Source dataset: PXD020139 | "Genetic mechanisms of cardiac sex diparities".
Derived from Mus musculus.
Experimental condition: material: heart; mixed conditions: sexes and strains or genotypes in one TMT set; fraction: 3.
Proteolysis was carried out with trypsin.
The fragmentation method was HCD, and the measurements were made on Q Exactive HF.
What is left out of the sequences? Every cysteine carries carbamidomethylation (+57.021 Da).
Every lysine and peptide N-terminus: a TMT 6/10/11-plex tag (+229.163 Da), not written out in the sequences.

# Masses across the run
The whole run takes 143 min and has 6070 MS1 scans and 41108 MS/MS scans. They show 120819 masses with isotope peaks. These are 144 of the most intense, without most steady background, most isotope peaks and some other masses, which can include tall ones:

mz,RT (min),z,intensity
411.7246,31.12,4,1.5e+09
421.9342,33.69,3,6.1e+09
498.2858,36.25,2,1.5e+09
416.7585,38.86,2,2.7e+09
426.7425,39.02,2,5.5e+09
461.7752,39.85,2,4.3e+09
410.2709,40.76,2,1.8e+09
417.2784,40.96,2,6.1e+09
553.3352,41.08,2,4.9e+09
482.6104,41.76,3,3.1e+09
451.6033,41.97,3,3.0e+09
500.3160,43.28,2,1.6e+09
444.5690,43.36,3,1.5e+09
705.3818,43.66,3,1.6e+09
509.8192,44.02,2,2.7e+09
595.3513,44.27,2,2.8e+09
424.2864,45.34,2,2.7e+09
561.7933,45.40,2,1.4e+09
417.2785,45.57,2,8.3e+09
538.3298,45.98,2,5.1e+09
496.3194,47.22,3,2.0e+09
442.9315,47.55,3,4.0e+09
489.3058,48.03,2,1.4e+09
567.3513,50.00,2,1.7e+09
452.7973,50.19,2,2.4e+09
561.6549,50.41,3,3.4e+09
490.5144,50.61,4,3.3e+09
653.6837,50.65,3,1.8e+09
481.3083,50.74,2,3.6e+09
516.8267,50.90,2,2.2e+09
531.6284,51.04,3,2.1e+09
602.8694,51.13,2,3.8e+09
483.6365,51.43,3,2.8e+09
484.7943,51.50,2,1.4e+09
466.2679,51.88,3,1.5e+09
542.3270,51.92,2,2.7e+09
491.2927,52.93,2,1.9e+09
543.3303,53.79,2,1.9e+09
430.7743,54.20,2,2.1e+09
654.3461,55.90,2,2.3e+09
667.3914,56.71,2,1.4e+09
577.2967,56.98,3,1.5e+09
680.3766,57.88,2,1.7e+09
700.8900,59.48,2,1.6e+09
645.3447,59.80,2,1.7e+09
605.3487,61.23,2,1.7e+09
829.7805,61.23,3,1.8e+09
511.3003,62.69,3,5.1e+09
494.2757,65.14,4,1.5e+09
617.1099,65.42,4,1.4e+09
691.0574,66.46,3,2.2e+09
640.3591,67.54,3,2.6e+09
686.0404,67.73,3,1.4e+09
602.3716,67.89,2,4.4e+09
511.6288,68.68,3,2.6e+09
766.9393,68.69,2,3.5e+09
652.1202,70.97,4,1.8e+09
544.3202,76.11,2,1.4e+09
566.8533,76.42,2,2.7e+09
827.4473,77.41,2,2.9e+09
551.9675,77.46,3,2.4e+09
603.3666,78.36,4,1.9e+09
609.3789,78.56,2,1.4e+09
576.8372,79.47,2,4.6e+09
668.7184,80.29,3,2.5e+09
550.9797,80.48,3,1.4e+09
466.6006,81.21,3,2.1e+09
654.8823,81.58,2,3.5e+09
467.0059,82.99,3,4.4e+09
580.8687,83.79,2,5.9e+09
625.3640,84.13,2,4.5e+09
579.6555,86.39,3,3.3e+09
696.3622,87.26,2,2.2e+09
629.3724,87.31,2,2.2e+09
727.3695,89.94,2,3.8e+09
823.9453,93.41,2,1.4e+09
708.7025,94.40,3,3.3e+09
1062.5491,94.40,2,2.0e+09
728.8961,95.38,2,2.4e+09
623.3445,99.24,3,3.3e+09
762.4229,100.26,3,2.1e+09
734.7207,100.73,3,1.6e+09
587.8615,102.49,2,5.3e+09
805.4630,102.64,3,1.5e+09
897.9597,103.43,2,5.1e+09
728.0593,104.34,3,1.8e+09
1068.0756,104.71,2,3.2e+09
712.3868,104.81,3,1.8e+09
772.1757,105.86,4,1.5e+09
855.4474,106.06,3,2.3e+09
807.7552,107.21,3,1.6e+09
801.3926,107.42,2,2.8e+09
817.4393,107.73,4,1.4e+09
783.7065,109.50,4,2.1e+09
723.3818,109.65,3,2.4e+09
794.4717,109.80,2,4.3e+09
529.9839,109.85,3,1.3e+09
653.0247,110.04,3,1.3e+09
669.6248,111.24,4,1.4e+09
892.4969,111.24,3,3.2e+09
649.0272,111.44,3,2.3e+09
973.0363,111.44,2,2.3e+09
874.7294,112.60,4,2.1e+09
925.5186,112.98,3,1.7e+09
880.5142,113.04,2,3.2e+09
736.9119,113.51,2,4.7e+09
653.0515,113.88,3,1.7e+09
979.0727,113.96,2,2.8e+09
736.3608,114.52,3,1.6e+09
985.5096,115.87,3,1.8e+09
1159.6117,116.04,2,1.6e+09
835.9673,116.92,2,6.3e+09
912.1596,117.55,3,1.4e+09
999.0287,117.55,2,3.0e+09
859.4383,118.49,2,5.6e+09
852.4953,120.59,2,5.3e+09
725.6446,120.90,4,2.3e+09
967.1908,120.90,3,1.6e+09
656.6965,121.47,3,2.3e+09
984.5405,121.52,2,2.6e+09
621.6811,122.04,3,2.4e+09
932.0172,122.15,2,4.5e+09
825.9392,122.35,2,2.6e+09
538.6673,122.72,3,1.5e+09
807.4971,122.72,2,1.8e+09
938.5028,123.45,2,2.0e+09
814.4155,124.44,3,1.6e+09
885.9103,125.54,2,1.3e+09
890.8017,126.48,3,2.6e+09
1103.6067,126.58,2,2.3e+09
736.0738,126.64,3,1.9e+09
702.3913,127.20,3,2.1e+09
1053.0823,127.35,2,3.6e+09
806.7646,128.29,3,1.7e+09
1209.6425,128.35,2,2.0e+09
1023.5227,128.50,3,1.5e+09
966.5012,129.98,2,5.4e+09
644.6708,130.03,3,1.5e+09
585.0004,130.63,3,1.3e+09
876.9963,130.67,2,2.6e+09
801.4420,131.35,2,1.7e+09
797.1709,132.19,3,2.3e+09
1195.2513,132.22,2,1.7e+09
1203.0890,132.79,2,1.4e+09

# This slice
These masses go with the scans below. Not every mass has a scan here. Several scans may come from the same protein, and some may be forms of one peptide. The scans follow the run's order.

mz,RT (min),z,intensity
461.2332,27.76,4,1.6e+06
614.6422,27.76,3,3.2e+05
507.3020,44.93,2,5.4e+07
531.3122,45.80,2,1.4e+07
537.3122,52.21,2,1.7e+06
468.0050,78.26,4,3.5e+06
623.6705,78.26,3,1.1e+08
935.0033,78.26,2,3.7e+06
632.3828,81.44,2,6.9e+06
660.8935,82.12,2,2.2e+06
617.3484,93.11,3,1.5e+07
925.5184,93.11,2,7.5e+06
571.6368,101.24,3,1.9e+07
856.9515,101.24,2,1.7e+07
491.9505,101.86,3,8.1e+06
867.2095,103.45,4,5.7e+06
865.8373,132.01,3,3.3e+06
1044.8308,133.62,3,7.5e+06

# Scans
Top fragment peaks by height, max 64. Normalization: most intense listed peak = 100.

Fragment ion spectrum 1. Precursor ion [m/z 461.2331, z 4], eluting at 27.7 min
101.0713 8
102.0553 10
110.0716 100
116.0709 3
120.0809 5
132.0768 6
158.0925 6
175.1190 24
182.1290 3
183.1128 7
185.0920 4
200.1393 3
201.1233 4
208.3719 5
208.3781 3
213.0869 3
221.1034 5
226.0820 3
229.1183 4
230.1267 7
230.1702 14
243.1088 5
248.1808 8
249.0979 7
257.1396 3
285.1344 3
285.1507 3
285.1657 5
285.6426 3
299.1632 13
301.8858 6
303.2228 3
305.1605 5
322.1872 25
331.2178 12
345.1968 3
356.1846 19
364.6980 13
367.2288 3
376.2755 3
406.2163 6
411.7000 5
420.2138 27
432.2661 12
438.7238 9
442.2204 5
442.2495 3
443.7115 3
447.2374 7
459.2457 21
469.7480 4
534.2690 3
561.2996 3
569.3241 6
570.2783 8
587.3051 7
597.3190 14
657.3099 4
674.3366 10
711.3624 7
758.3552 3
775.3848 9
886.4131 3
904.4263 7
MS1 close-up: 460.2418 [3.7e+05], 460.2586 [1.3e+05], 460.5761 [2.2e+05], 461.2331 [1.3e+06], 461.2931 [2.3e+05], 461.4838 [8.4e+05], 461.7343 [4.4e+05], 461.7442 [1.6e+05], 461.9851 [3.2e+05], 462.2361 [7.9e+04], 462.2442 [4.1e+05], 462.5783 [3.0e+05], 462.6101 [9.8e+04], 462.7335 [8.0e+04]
Best candidate: TEHNQVETSQHFR (99%)
Interpreted peaks:
* 175.1190 = y1 +R
* 322.1872 = y2 +F
* 459.2457 = y3 +H
* 230.1267 = y3^2
* 587.3051 = y4 +Q
* 674.3366 = y5 +S
* 775.3848 = y6 +T
* 904.4263 = y7 +E
* 331.2178 = b1 +T
* 597.3190 = b3 +EH
* 299.1632 = b3^2
* 711.3624 = b4 +N
* 356.1846 = b4^2
* 420.2138 = b5^2 +Q
* 469.7480 = b6^2 +V
* 534.2690 = b7^2 +E
* 158.0925 = y1-NH3
* 305.1605 = y2-NH3
* 442.2204 = y3-NH3
* 570.2783 = y4-NH3
* 285.6426 = y4-NH3^2
* 657.3099 = y5-NH3
* 758.3552 = y6-NH3
* 886.4131 = y7-H2O
* 443.7115 = y7-H2O^2
* 442.2495 = b2-H2O
* 411.7000 = b5-NH3^2
* 303.2228 = a1
* 432.2661 = a2
* 569.3241 = a3
* 201.1233 = int(VE-CO)
* 229.1183 = int(VE)
* 243.1088 = int(NQ)
* 257.1396 = int(HF-CO)
* 285.1344 = int(HF)
* 101.0713 = immonium Q
* 102.0553 = immonium E
* 110.0716 = immonium H
* 120.0809 = immonium F
* 230.1702 = cleaved tag

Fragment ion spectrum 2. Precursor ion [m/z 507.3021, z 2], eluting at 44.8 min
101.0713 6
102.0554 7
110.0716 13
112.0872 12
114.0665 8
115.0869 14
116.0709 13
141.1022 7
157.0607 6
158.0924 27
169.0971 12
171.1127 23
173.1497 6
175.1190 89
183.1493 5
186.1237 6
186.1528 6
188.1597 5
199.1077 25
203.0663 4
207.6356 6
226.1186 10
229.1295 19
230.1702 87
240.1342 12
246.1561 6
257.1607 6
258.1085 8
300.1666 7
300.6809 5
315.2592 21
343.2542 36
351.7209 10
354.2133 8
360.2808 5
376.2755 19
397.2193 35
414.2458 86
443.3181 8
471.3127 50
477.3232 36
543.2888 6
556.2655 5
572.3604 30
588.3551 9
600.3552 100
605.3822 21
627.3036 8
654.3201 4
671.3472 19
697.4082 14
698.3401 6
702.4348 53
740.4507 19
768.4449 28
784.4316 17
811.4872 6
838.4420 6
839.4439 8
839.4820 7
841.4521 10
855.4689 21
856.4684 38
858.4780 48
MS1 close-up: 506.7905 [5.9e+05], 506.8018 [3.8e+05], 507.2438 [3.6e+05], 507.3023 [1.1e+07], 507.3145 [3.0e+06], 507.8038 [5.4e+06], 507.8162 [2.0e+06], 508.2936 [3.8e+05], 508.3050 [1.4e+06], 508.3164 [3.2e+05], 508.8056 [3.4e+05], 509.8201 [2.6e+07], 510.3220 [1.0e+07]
Best candidate: LQEPAAR (99%)
Interpreted peaks:
* 175.1190 = y1 +R
* 246.1561 = y2 +A
* 414.2458 = y4 +PA
* 543.2888 = y5 +E
* 671.3472 = y6 +Q
* 343.2542 = b1 +L
* 471.3127 = b2 +Q
* 600.3552 = b3 +E
* 697.4082 = b4 +P
* 768.4449 = b5 +A
* 839.4820 = b6 +A
* 158.0924 = y1-NH3
* 229.1295 = y2-NH3
* 300.1666 = y3-NH3
* 397.2193 = y4-NH3
* 654.3201 = y6-NH3
* 315.2592 = a1
* 443.3181 = a2
* 572.3604 = a3
* 740.4507 = a5
* 811.4872 = a6
* 141.1022 = int(PA-CO)
* 169.0971 = int(PA)
* 240.1342 = int(PAA)
* 258.1085 = int(QE)
* 101.0713 = immonium Q
* 102.0554 = immonium E
* 112.0872 = immonium R-NH3
* 230.1702 = cleaved tag

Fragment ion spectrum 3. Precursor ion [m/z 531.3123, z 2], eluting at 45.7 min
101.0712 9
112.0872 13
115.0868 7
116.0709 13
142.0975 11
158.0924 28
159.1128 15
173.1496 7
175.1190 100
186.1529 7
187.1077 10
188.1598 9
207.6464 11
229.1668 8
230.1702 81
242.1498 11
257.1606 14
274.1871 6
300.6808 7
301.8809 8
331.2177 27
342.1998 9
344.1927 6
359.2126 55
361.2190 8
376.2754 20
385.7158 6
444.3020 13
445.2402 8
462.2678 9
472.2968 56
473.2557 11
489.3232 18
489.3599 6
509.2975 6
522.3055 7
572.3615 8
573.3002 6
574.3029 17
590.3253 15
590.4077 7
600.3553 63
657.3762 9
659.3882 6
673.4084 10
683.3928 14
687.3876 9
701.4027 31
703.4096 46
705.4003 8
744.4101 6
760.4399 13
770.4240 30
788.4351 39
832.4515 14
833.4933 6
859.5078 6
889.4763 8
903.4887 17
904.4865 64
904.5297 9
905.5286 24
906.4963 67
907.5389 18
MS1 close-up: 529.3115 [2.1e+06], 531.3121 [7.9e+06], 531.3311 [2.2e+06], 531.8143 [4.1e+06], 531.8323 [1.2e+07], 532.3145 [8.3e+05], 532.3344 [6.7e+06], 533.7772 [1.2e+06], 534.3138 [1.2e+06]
Best candidate: EIQTSVR (99%)
Interpreted peaks:
* 175.1190 = y1 +R
* 274.1871 = y2 +V
* 361.2190 = y3 +S
* 462.2678 = y4 +T
* 590.3253 = y5 +Q
* 703.4096 = y6 +I
* 359.2126 = b1 +E
* 472.2968 = b2 +I
* 600.3553 = b3 +Q
* 701.4027 = b4 +T
* 788.4351 = b5 +S
* 158.0924 = y1-NH3
* 257.1606 = y2-NH3
* 344.1927 = y3-NH3
* 445.2402 = y4-NH3
* 573.3002 = y5-NH3
* 683.3928 = b4-H2O
* 770.4240 = b5-H2O
* 331.2177 = a1
* 444.3020 = a2
* 572.3615 = a3
* 673.4084 = a4
* 760.4399 = a5
* 522.3055 = p-H2O^2
* 159.1128 = int(SV-CO)
* 187.1077 = int(SV)
* 242.1498 = int(IQ)
* 101.0712 = immonium Q
* 112.0872 = immonium R-NH3
* 230.1702 = cleaved tag

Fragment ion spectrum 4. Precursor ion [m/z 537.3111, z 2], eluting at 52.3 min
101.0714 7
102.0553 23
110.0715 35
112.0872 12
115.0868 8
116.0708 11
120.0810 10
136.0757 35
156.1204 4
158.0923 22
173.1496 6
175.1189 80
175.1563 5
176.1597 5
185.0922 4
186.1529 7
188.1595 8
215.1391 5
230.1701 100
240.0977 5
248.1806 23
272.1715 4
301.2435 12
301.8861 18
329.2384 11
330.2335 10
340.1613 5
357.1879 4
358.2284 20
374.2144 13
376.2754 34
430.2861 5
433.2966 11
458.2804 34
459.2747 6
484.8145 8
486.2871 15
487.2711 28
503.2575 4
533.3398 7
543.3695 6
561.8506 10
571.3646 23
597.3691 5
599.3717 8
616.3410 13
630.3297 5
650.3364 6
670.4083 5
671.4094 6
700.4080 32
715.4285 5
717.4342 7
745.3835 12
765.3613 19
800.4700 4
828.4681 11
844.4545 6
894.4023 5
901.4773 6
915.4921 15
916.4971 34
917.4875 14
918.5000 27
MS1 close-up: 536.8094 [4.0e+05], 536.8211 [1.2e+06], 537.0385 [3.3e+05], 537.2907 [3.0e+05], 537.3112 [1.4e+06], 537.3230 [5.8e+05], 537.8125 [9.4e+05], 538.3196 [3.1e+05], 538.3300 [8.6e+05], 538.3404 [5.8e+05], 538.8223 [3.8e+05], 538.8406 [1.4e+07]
Best candidate: VEIEQAR (99%)
Interpreted peaks:
* 175.1189 = y1 +R
* 374.2144 = y3 +QA
* 503.2575 = y4 +E
* 616.3410 = y5 +I
* 745.3835 = y6 +E
* 329.2384 = b1 +V
* 458.2804 = b2 +E
* 571.3646 = b3 +I
* 700.4080 = b4 +E
* 828.4681 = b5 +Q
* 158.0923 = y1-NH3
* 357.1879 = y3-NH3
* 301.2435 = a1
* 430.2861 = a2
* 543.3695 = a3
* 800.4700 = a5
* 101.0714 = immonium Q
* 102.0553 = immonium E
* 112.0872 = immonium R-NH3
* 230.1701 = cleaved tag

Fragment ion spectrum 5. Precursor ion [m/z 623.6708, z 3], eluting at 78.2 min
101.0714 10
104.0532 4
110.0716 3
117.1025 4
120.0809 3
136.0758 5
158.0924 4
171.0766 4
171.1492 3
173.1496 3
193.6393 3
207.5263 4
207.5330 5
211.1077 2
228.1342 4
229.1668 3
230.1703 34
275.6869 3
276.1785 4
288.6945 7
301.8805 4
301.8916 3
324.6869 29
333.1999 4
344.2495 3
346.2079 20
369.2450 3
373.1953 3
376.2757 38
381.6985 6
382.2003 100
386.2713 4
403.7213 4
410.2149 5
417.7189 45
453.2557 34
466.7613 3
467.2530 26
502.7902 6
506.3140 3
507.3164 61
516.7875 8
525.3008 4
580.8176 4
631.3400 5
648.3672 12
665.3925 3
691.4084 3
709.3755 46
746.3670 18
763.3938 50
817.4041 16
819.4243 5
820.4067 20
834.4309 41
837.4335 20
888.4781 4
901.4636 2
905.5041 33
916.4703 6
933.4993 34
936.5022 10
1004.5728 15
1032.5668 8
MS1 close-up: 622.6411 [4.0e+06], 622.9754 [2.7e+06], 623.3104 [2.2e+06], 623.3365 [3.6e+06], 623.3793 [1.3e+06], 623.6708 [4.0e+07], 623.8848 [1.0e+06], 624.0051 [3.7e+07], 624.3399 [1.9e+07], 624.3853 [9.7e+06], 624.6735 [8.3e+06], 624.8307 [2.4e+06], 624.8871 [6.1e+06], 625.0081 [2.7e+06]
Best candidate: RFDDAVVQSDMK (99%)
Interpreted peaks:
* 376.2757 = y1 +K
* 507.3164 = y2 +M
* 709.3755 = y4 +SD
* 837.4335 = y5 +Q
* 936.5022 = y6 +V
* 386.2713 = b1 +R
* 193.6393 = b1^2
* 648.3672 = b3 +FD
* 324.6869 = b3^2
* 763.3938 = b4 +D
* 382.2003 = b4^2
* 834.4309 = b5 +A
* 417.7189 = b5^2
* 933.4993 = b6 +V
* 467.2530 = b6^2
* 1032.5668 = b7 +V
* 516.7875 = b7^2
* 580.8176 = b8^2 +Q
* 819.4243 = y5-H2O
* 820.4067 = y5-NH3
* 410.2149 = y5-H2O^2
* 631.3400 = b3-NH3
* 746.3670 = b4-NH3
* 373.1953 = b4-H2O^2
* 817.4041 = b5-NH3
* 916.4703 = b6-NH3
* 905.5041 = a6
* 1004.5728 = a7
* 228.1342 = int(VQ)
* 101.0714 = immonium Q
* 104.0532 = immonium M
* 120.0809 = immonium F
* 230.1703 = cleaved tag

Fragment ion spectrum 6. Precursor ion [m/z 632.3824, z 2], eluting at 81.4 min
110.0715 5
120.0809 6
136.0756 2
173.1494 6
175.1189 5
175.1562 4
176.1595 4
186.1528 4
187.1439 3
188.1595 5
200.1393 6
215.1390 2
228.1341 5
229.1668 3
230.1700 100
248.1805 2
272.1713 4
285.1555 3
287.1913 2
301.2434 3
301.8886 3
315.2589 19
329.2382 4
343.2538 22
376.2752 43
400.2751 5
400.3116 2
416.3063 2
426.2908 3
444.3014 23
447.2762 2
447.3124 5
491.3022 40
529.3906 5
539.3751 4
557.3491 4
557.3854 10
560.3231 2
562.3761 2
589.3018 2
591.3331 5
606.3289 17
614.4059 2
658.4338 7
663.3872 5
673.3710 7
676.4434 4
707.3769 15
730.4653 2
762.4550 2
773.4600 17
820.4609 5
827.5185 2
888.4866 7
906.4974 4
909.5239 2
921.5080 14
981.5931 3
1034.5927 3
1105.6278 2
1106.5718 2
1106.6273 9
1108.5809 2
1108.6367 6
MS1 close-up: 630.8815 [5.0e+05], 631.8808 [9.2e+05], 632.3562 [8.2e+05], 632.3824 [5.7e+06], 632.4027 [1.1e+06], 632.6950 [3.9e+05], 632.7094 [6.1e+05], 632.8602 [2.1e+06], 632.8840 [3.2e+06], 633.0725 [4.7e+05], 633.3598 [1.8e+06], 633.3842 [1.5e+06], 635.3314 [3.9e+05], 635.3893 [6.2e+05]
Best candidate: ITITN(+0.98)DK (99%)
Interpreted peaks:
* 376.2752 = y1 +K
* 491.3022 = y2 +D
* 606.3289 = y3 +N(+0.98)
* 707.3769 = y4 +T
* 820.4609 = y5 +I
* 921.5080 = y6 +T
* 343.2538 = b1 +I
* 444.3014 = b2 +T
* 557.3854 = b3 +I
* 658.4338 = b4 +T
* 773.4600 = b5 +N(+0.98)
* 888.4866 = b6 +D
* 589.3018 = y3-NH3
* 426.2908 = b2-H2O
* 539.3751 = b3-H2O
* 315.2589 = a1
* 416.3063 = a2
* 529.3906 = a3
* 187.1439 = int(TI-CO)
* 215.1390 = int(TI)
* 230.1700 = cleaved tag

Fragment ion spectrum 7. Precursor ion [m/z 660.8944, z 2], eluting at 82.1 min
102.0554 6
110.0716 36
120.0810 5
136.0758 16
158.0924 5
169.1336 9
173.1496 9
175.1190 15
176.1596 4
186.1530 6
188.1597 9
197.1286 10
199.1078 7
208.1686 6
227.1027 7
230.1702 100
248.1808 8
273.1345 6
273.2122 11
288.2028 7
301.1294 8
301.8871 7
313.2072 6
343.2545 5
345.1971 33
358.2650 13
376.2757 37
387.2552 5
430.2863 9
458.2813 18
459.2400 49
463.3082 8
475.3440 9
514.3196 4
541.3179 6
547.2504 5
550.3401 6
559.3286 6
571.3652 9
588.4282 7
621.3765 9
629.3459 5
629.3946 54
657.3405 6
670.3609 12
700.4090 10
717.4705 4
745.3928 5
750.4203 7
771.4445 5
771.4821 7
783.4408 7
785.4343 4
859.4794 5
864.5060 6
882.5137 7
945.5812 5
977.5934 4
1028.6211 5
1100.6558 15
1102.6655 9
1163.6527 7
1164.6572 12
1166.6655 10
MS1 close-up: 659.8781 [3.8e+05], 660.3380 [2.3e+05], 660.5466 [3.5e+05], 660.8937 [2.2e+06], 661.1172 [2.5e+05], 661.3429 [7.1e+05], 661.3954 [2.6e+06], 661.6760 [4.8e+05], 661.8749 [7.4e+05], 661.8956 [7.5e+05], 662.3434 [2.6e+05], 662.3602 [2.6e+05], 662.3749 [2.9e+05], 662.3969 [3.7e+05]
Best candidate: DLLEASSK (99%)
Interpreted peaks:
* 376.2757 = y1 +K
* 463.3082 = y2 +S
* 550.3401 = y3 +S
* 621.3765 = y4 +A
* 750.4203 = y5 +E
* 345.1971 = b1 +D
* 458.2813 = b2 +L
* 571.3652 = b3 +L
* 700.4090 = b4 +E
* 771.4445 = b5 +A
* 358.2650 = y1-H2O
* 430.2863 = a2
* 102.0554 = immonium E
* 230.1702 = cleaved tag

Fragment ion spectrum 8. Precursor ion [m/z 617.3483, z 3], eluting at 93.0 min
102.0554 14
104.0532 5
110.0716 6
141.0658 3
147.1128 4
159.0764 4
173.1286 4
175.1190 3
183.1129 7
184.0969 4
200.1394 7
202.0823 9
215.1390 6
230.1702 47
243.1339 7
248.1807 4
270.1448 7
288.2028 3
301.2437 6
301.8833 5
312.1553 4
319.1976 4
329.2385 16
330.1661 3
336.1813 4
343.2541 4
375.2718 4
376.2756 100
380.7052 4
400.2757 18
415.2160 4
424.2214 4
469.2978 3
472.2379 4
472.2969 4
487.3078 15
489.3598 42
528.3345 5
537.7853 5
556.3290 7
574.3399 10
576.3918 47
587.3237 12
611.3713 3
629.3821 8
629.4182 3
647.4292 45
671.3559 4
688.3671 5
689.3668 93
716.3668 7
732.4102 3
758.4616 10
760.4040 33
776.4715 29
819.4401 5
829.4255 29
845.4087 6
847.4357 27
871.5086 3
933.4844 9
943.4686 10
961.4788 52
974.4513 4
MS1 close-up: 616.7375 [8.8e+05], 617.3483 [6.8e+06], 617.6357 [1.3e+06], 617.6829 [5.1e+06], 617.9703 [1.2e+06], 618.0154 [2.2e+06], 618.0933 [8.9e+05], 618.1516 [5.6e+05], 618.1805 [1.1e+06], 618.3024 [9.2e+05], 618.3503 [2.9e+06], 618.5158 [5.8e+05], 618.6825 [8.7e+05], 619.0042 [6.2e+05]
Best candidate: VASSDASNIEASIK (99%)
Interpreted peaks:
* 376.2756 = y1 +K
* 489.3598 = y2 +I
* 576.3918 = y3 +S
* 647.4292 = y4 +A
* 776.4715 = y5 +E
* 329.2385 = b1 +V
* 400.2757 = b2 +A
* 487.3078 = b3 +S
* 574.3399 = b4 +S
* 689.3668 = b5 +D
* 760.4040 = b6 +A
* 847.4357 = b7 +S
* 961.4788 = b8 +N
* 629.4182 = y4-H2O
* 758.4616 = y5-H2O
* 469.2978 = b3-H2O
* 556.3290 = b4-H2O
* 671.3559 = b5-H2O
* 829.4255 = b7-H2O
* 943.4686 = b8-H2O
* 301.2437 = a1
* 732.4102 = a6
* 819.4401 = a7
* 933.4844 = a8
* 141.0658 = int(AS-H2O)
* 159.0764 = int(AS)
* 202.0823 = int(SN)
* 215.1390 = int(IE-CO)
* 243.1339 = int(IE)
* 102.0554 = immonium E
* 230.1702 = cleaved tag

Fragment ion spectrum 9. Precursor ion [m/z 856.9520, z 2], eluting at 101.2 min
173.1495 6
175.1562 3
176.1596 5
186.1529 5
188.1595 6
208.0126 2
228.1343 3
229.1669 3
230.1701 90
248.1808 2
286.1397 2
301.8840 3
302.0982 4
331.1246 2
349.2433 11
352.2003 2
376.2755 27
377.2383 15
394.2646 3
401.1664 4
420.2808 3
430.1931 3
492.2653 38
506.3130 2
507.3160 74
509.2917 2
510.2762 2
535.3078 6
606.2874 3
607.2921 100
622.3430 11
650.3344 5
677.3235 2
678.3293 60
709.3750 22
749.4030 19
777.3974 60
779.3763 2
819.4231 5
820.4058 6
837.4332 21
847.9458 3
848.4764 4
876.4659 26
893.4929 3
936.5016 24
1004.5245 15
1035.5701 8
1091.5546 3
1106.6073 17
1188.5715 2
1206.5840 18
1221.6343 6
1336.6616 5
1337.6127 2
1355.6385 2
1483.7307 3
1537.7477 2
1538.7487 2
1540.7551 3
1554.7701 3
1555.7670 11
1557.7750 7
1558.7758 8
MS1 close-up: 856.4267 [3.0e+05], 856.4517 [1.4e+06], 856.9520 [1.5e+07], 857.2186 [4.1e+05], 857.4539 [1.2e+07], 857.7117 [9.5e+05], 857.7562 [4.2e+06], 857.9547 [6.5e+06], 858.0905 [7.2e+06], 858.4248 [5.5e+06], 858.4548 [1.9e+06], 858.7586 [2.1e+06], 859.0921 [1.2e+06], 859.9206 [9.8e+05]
Compared with scan 5, this peptide measures about 156.10 Da lighter. The peaks in common include scan 5's y1, y2, y4, y5 and y6. Shifted by that mass: scan 5's b3 to 492.2653 (b2 here), b4 to 607.2921 (b3 here), b5 to 678.3293 (b4 here), b6 to 777.3974 (b5 here), b7 to 876.4659 (b6 here).
Best candidate: FDDAVVQSDMK (99%)
Interpreted peaks:
* 376.2755 = y1 +K
* 507.3160 = y2 +M
* 622.3430 = y3 +D
* 709.3750 = y4 +S
* 837.4332 = y5 +Q
* 936.5016 = y6 +V
* 1035.5701 = y7 +V
* 1106.6073 = y8 +A
* 1221.6343 = y9 +D
* 1336.6616 = y10 +D
* 377.2383 = b1 +F
* 492.2653 = b2 +D
* 607.2921 = b3 +D
* 678.3293 = b4 +A
* 777.3974 = b5 +V
* 876.4659 = b6 +V
* 1004.5245 = b7 +Q
* 1091.5546 = b8 +S
* 1206.5840 = b9 +D
* 1337.6127 = b10 +M
* 819.4231 = y5-H2O
* 820.4058 = y5-NH3
* 1188.5715 = b9-H2O
* 349.2433 = a1
* 650.3344 = a4
* 749.4030 = a5
* 848.4764 = a6
* 847.9458 = p-H2O^2
* 228.1343 = int(VQ)
* 286.1397 = int(DAV)
* 302.0982 = int(DDA)
* 331.1246 = int(QSD)
* 401.1664 = int(DDAV)
* 430.1931 = int(VQSD)
* 230.1701 = cleaved tag

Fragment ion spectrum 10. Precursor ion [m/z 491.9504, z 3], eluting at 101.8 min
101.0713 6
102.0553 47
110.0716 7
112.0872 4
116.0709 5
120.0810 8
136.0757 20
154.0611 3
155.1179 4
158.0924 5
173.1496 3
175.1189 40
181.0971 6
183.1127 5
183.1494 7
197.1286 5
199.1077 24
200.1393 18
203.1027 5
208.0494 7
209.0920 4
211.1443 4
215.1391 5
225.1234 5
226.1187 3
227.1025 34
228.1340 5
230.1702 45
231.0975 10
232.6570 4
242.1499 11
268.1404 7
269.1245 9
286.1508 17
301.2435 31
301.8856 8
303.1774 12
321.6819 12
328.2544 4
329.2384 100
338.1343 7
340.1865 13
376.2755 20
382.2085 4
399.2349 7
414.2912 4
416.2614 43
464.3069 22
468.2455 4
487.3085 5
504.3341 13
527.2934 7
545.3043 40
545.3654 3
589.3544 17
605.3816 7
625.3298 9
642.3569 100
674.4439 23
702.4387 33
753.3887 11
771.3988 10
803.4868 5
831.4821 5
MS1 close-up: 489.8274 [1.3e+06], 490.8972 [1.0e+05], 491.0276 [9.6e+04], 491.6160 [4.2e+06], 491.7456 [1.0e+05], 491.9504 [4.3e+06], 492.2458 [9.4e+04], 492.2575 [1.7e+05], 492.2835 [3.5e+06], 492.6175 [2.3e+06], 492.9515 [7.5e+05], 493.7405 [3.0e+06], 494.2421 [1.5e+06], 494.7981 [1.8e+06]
Best candidate: VYPLEPELQR at M+1 (99%)
Interpreted peaks:
* 175.1189 = y1 +R
* 303.1774 = y2 +Q
* 416.2614 = y3 +L
* 545.3043 = y4 +E
* 642.3569 = y5 +P
* 321.6819 = y5^2
* 771.3988 = y6 +E
* 329.2384 = b1 +V
* 589.3544 = b3 +YP
* 702.4387 = b4 +L
* 831.4821 = b5 +E
* 158.0924 = y1-NH3
* 286.1508 = y2-NH3
* 399.2349 = y3-NH3
* 527.2934 = y4-H2O
* 625.3298 = y5-NH3
* 753.3887 = y6-H2O
* 301.2435 = a1
* 464.3069 = a2
* 674.4439 = a4
* 803.4868 = a5
* 183.1494 = int(PL-CO)
* 199.1077 = int(EP-CO)
* 209.0920 = int(EP-H2O)
* 211.1443 = int(PL)
* 227.1025 = int(EP)
* 242.1499 = int(LQ)
* 340.1865 = int(PLE)
* 468.2455 = int(PELQ)
* 101.0713 = immonium Q
* 102.0553 = immonium E
* 112.0872 = immonium R-NH3
* 136.0757 = immonium Y
* 230.1702 = cleaved tag

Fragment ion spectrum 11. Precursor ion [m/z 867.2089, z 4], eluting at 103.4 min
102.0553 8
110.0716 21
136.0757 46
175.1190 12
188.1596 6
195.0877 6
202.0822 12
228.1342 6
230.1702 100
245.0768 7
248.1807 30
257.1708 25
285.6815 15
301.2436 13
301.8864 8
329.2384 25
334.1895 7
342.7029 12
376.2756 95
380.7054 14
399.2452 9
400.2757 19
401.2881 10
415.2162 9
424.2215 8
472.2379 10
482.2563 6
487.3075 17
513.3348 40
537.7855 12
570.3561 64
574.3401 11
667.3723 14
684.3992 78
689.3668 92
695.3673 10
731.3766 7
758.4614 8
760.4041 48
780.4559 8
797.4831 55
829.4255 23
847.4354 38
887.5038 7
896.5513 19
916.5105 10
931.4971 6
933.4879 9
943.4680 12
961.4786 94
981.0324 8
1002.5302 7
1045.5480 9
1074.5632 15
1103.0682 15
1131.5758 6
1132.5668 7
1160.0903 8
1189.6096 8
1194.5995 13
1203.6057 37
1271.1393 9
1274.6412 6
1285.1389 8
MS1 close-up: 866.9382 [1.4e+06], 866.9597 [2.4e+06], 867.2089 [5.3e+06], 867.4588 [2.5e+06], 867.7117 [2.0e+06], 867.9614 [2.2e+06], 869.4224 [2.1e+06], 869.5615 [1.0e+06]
Best candidate: VASSDASNIEASIKEEDNSYVINGHK at M+1 (98%)
Interpreted peaks:
* 376.2756 = y1 +K
* 513.3348 = y2 +H
* 257.1708 = y2^2
* 570.3561 = y3 +G
* 285.6815 = y3^2
* 684.3992 = y4 +N
* 342.7029 = y4^2
* 797.4831 = y5 +I
* 399.2452 = y5^2
* 896.5513 = y6 +V
* 329.2384 = b1 +V
* 400.2757 = b2 +A
* 487.3075 = b3 +S
* 574.3401 = b4 +S
* 689.3668 = b5 +D
* 760.4041 = b6 +A
* 847.4354 = b7 +S
* 961.4786 = b8 +N
* 1074.5632 = b9 +I
* 1203.6057 = b10 +E
* 1274.6412 = b11 +A
* 916.5105 = b14^2 +SIK
* 981.0324 = b15^2 +E
* 1045.5480 = b16^2 +E
* 1103.0682 = b17^2 +D
* 1160.0903 = b18^2 +N
* 1285.1389 = b20^2 +SY
* 667.3723 = y4-NH3
* 334.1895 = y4-NH3^2
* 780.4559 = y5-NH3
* 829.4255 = b7-H2O
* 943.4680 = b8-H2O
* 1194.5995 = b19-H2O^2
* 301.2436 = a1
* 933.4879 = a8
* 195.0877 = int(GH)
* 202.0822 = int(SN)
* 228.1342 = int(NI)
* 245.0768 = int(ED)
* 731.3766 = int(KEED)
* 102.0553 = immonium E
* 110.0716 = immonium H
* 136.0757 = immonium Y
* 230.1702 = cleaved tag

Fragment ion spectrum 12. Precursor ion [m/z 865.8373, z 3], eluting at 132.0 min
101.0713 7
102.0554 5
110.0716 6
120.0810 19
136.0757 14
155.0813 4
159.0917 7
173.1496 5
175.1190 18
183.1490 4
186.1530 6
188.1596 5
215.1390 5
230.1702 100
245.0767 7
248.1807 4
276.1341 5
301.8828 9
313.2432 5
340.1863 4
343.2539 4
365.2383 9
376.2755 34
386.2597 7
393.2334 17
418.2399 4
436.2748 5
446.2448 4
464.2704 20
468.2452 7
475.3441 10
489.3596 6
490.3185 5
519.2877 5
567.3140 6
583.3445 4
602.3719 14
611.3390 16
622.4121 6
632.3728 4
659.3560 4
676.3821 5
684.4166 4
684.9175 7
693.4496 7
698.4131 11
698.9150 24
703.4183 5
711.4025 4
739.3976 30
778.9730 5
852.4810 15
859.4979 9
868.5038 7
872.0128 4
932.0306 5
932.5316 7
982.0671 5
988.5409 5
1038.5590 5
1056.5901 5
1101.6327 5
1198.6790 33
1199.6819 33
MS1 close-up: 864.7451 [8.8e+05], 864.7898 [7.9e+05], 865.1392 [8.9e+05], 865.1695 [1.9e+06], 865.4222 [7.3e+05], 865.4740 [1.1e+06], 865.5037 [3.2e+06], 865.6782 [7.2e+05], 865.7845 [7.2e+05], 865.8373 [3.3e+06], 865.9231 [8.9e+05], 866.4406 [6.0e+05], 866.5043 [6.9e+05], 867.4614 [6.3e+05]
Best candidate: YAFQIWKPLEQVITATAR at M+2 (99%)
Interpreted peaks:
* 175.1190 = y1 +R
* 418.2399 = y4 +ATA
* 519.2877 = y5 +T
* 632.3728 = y6 +I
* 859.4979 = y8 +QV
* 988.5409 = y9 +E
* 1101.6327 = y10 +L
* 1198.6790 = y11 +P
* 393.2334 = b1 +Y
* 464.2704 = b2 +A
* 611.3390 = b3 +F
* 739.3976 = b4 +Q
* 852.4810 = b5 +I
* 1038.5590 = b6 +W
* 698.4131 = b7^2 +K
* 932.0306 = b11^2
* 365.2383 = a1
* 436.2748 = a2
* 583.3445 = a3
* 711.4025 = a4
* 340.1863 = int(PLE)
* 468.2452 = int(PLEQ)
* 567.3140 = int(PLEQV)
* 101.0713 = immonium Q
* 102.0554 = immonium E
* 120.0810 = immonium F
* 136.0757 = immonium Y
* 159.0917 = immonium W
* 230.1702 = cleaved tag
* 698.9150 = b7^2 13C
* 932.5316 = b11^2 13C
* 1199.6819 = y11 13C

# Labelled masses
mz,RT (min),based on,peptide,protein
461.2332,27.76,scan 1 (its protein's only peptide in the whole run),TEHNQVETSQHFR,Tmpo (rests on one peptide)
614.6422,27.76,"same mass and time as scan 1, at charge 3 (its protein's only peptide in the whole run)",TEHNQVETSQHFR,Tmpo (rests on one peptide)
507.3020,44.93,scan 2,LQEPAAR,Acad12
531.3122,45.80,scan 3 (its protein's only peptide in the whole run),EIQTSVR,H2bc21 (rests on one peptide)
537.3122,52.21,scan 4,VEIEQAR,Acad12 (or a close relative)
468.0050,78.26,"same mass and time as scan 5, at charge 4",RFDDAVVQSDMK,Hspa8
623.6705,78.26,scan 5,RFDDAVVQSDMK,Hspa8
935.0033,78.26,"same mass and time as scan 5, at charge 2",RFDDAVVQSDMK,Hspa8
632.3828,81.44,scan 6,ITITN(+0.98)DK,Hspa8 (or a close relative)
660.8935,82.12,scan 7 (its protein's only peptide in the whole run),DLLEASSK,Dnajc15 (rests on one peptide)
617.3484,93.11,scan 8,VASSDASNIEASIK,Acad12
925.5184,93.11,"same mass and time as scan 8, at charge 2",VASSDASNIEASIK,Acad12
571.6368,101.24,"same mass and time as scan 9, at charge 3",FDDAVVQSDMK,Hspa8
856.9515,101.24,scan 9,FDDAVVQSDMK,Hspa8
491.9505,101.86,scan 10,VYPLEPELQR at M+1,Acad12
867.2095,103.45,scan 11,VASSDASNIEASIKEEDNSYVINGHK at M+1,Acad12
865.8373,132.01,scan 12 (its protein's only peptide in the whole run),YAFQIWKPLEQVITATAR at M+2,Dnajc15 (rests on one peptide)
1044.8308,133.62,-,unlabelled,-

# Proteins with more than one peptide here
- Scans 2, 4, 8, 10 and 11: 5 peptides of Acyl-Coenzyme A dehydrogenase family, member 12 (Acad12, D3Z7X0). These scans cover residues 169-178, 290-315, 456-462 and 547-553 of its 555 residues. 1 of the peptides could also come from a close relative.
- Scans 5, 6 and 9: 3 peptides of Heat shock cognate 71 kDa protein (Hspa8, P63017). These scans cover residues 77-88 and 501-507 of its 646 residues. 1 of the peptides could also come from a close relative.
- Scans 7 and 12: 2 peptides of DnaJ homolog subfamily C member 15 (Dnajc15, Q78YY6). These scans cover residues 54-71 and 140-147 of its 149 residues.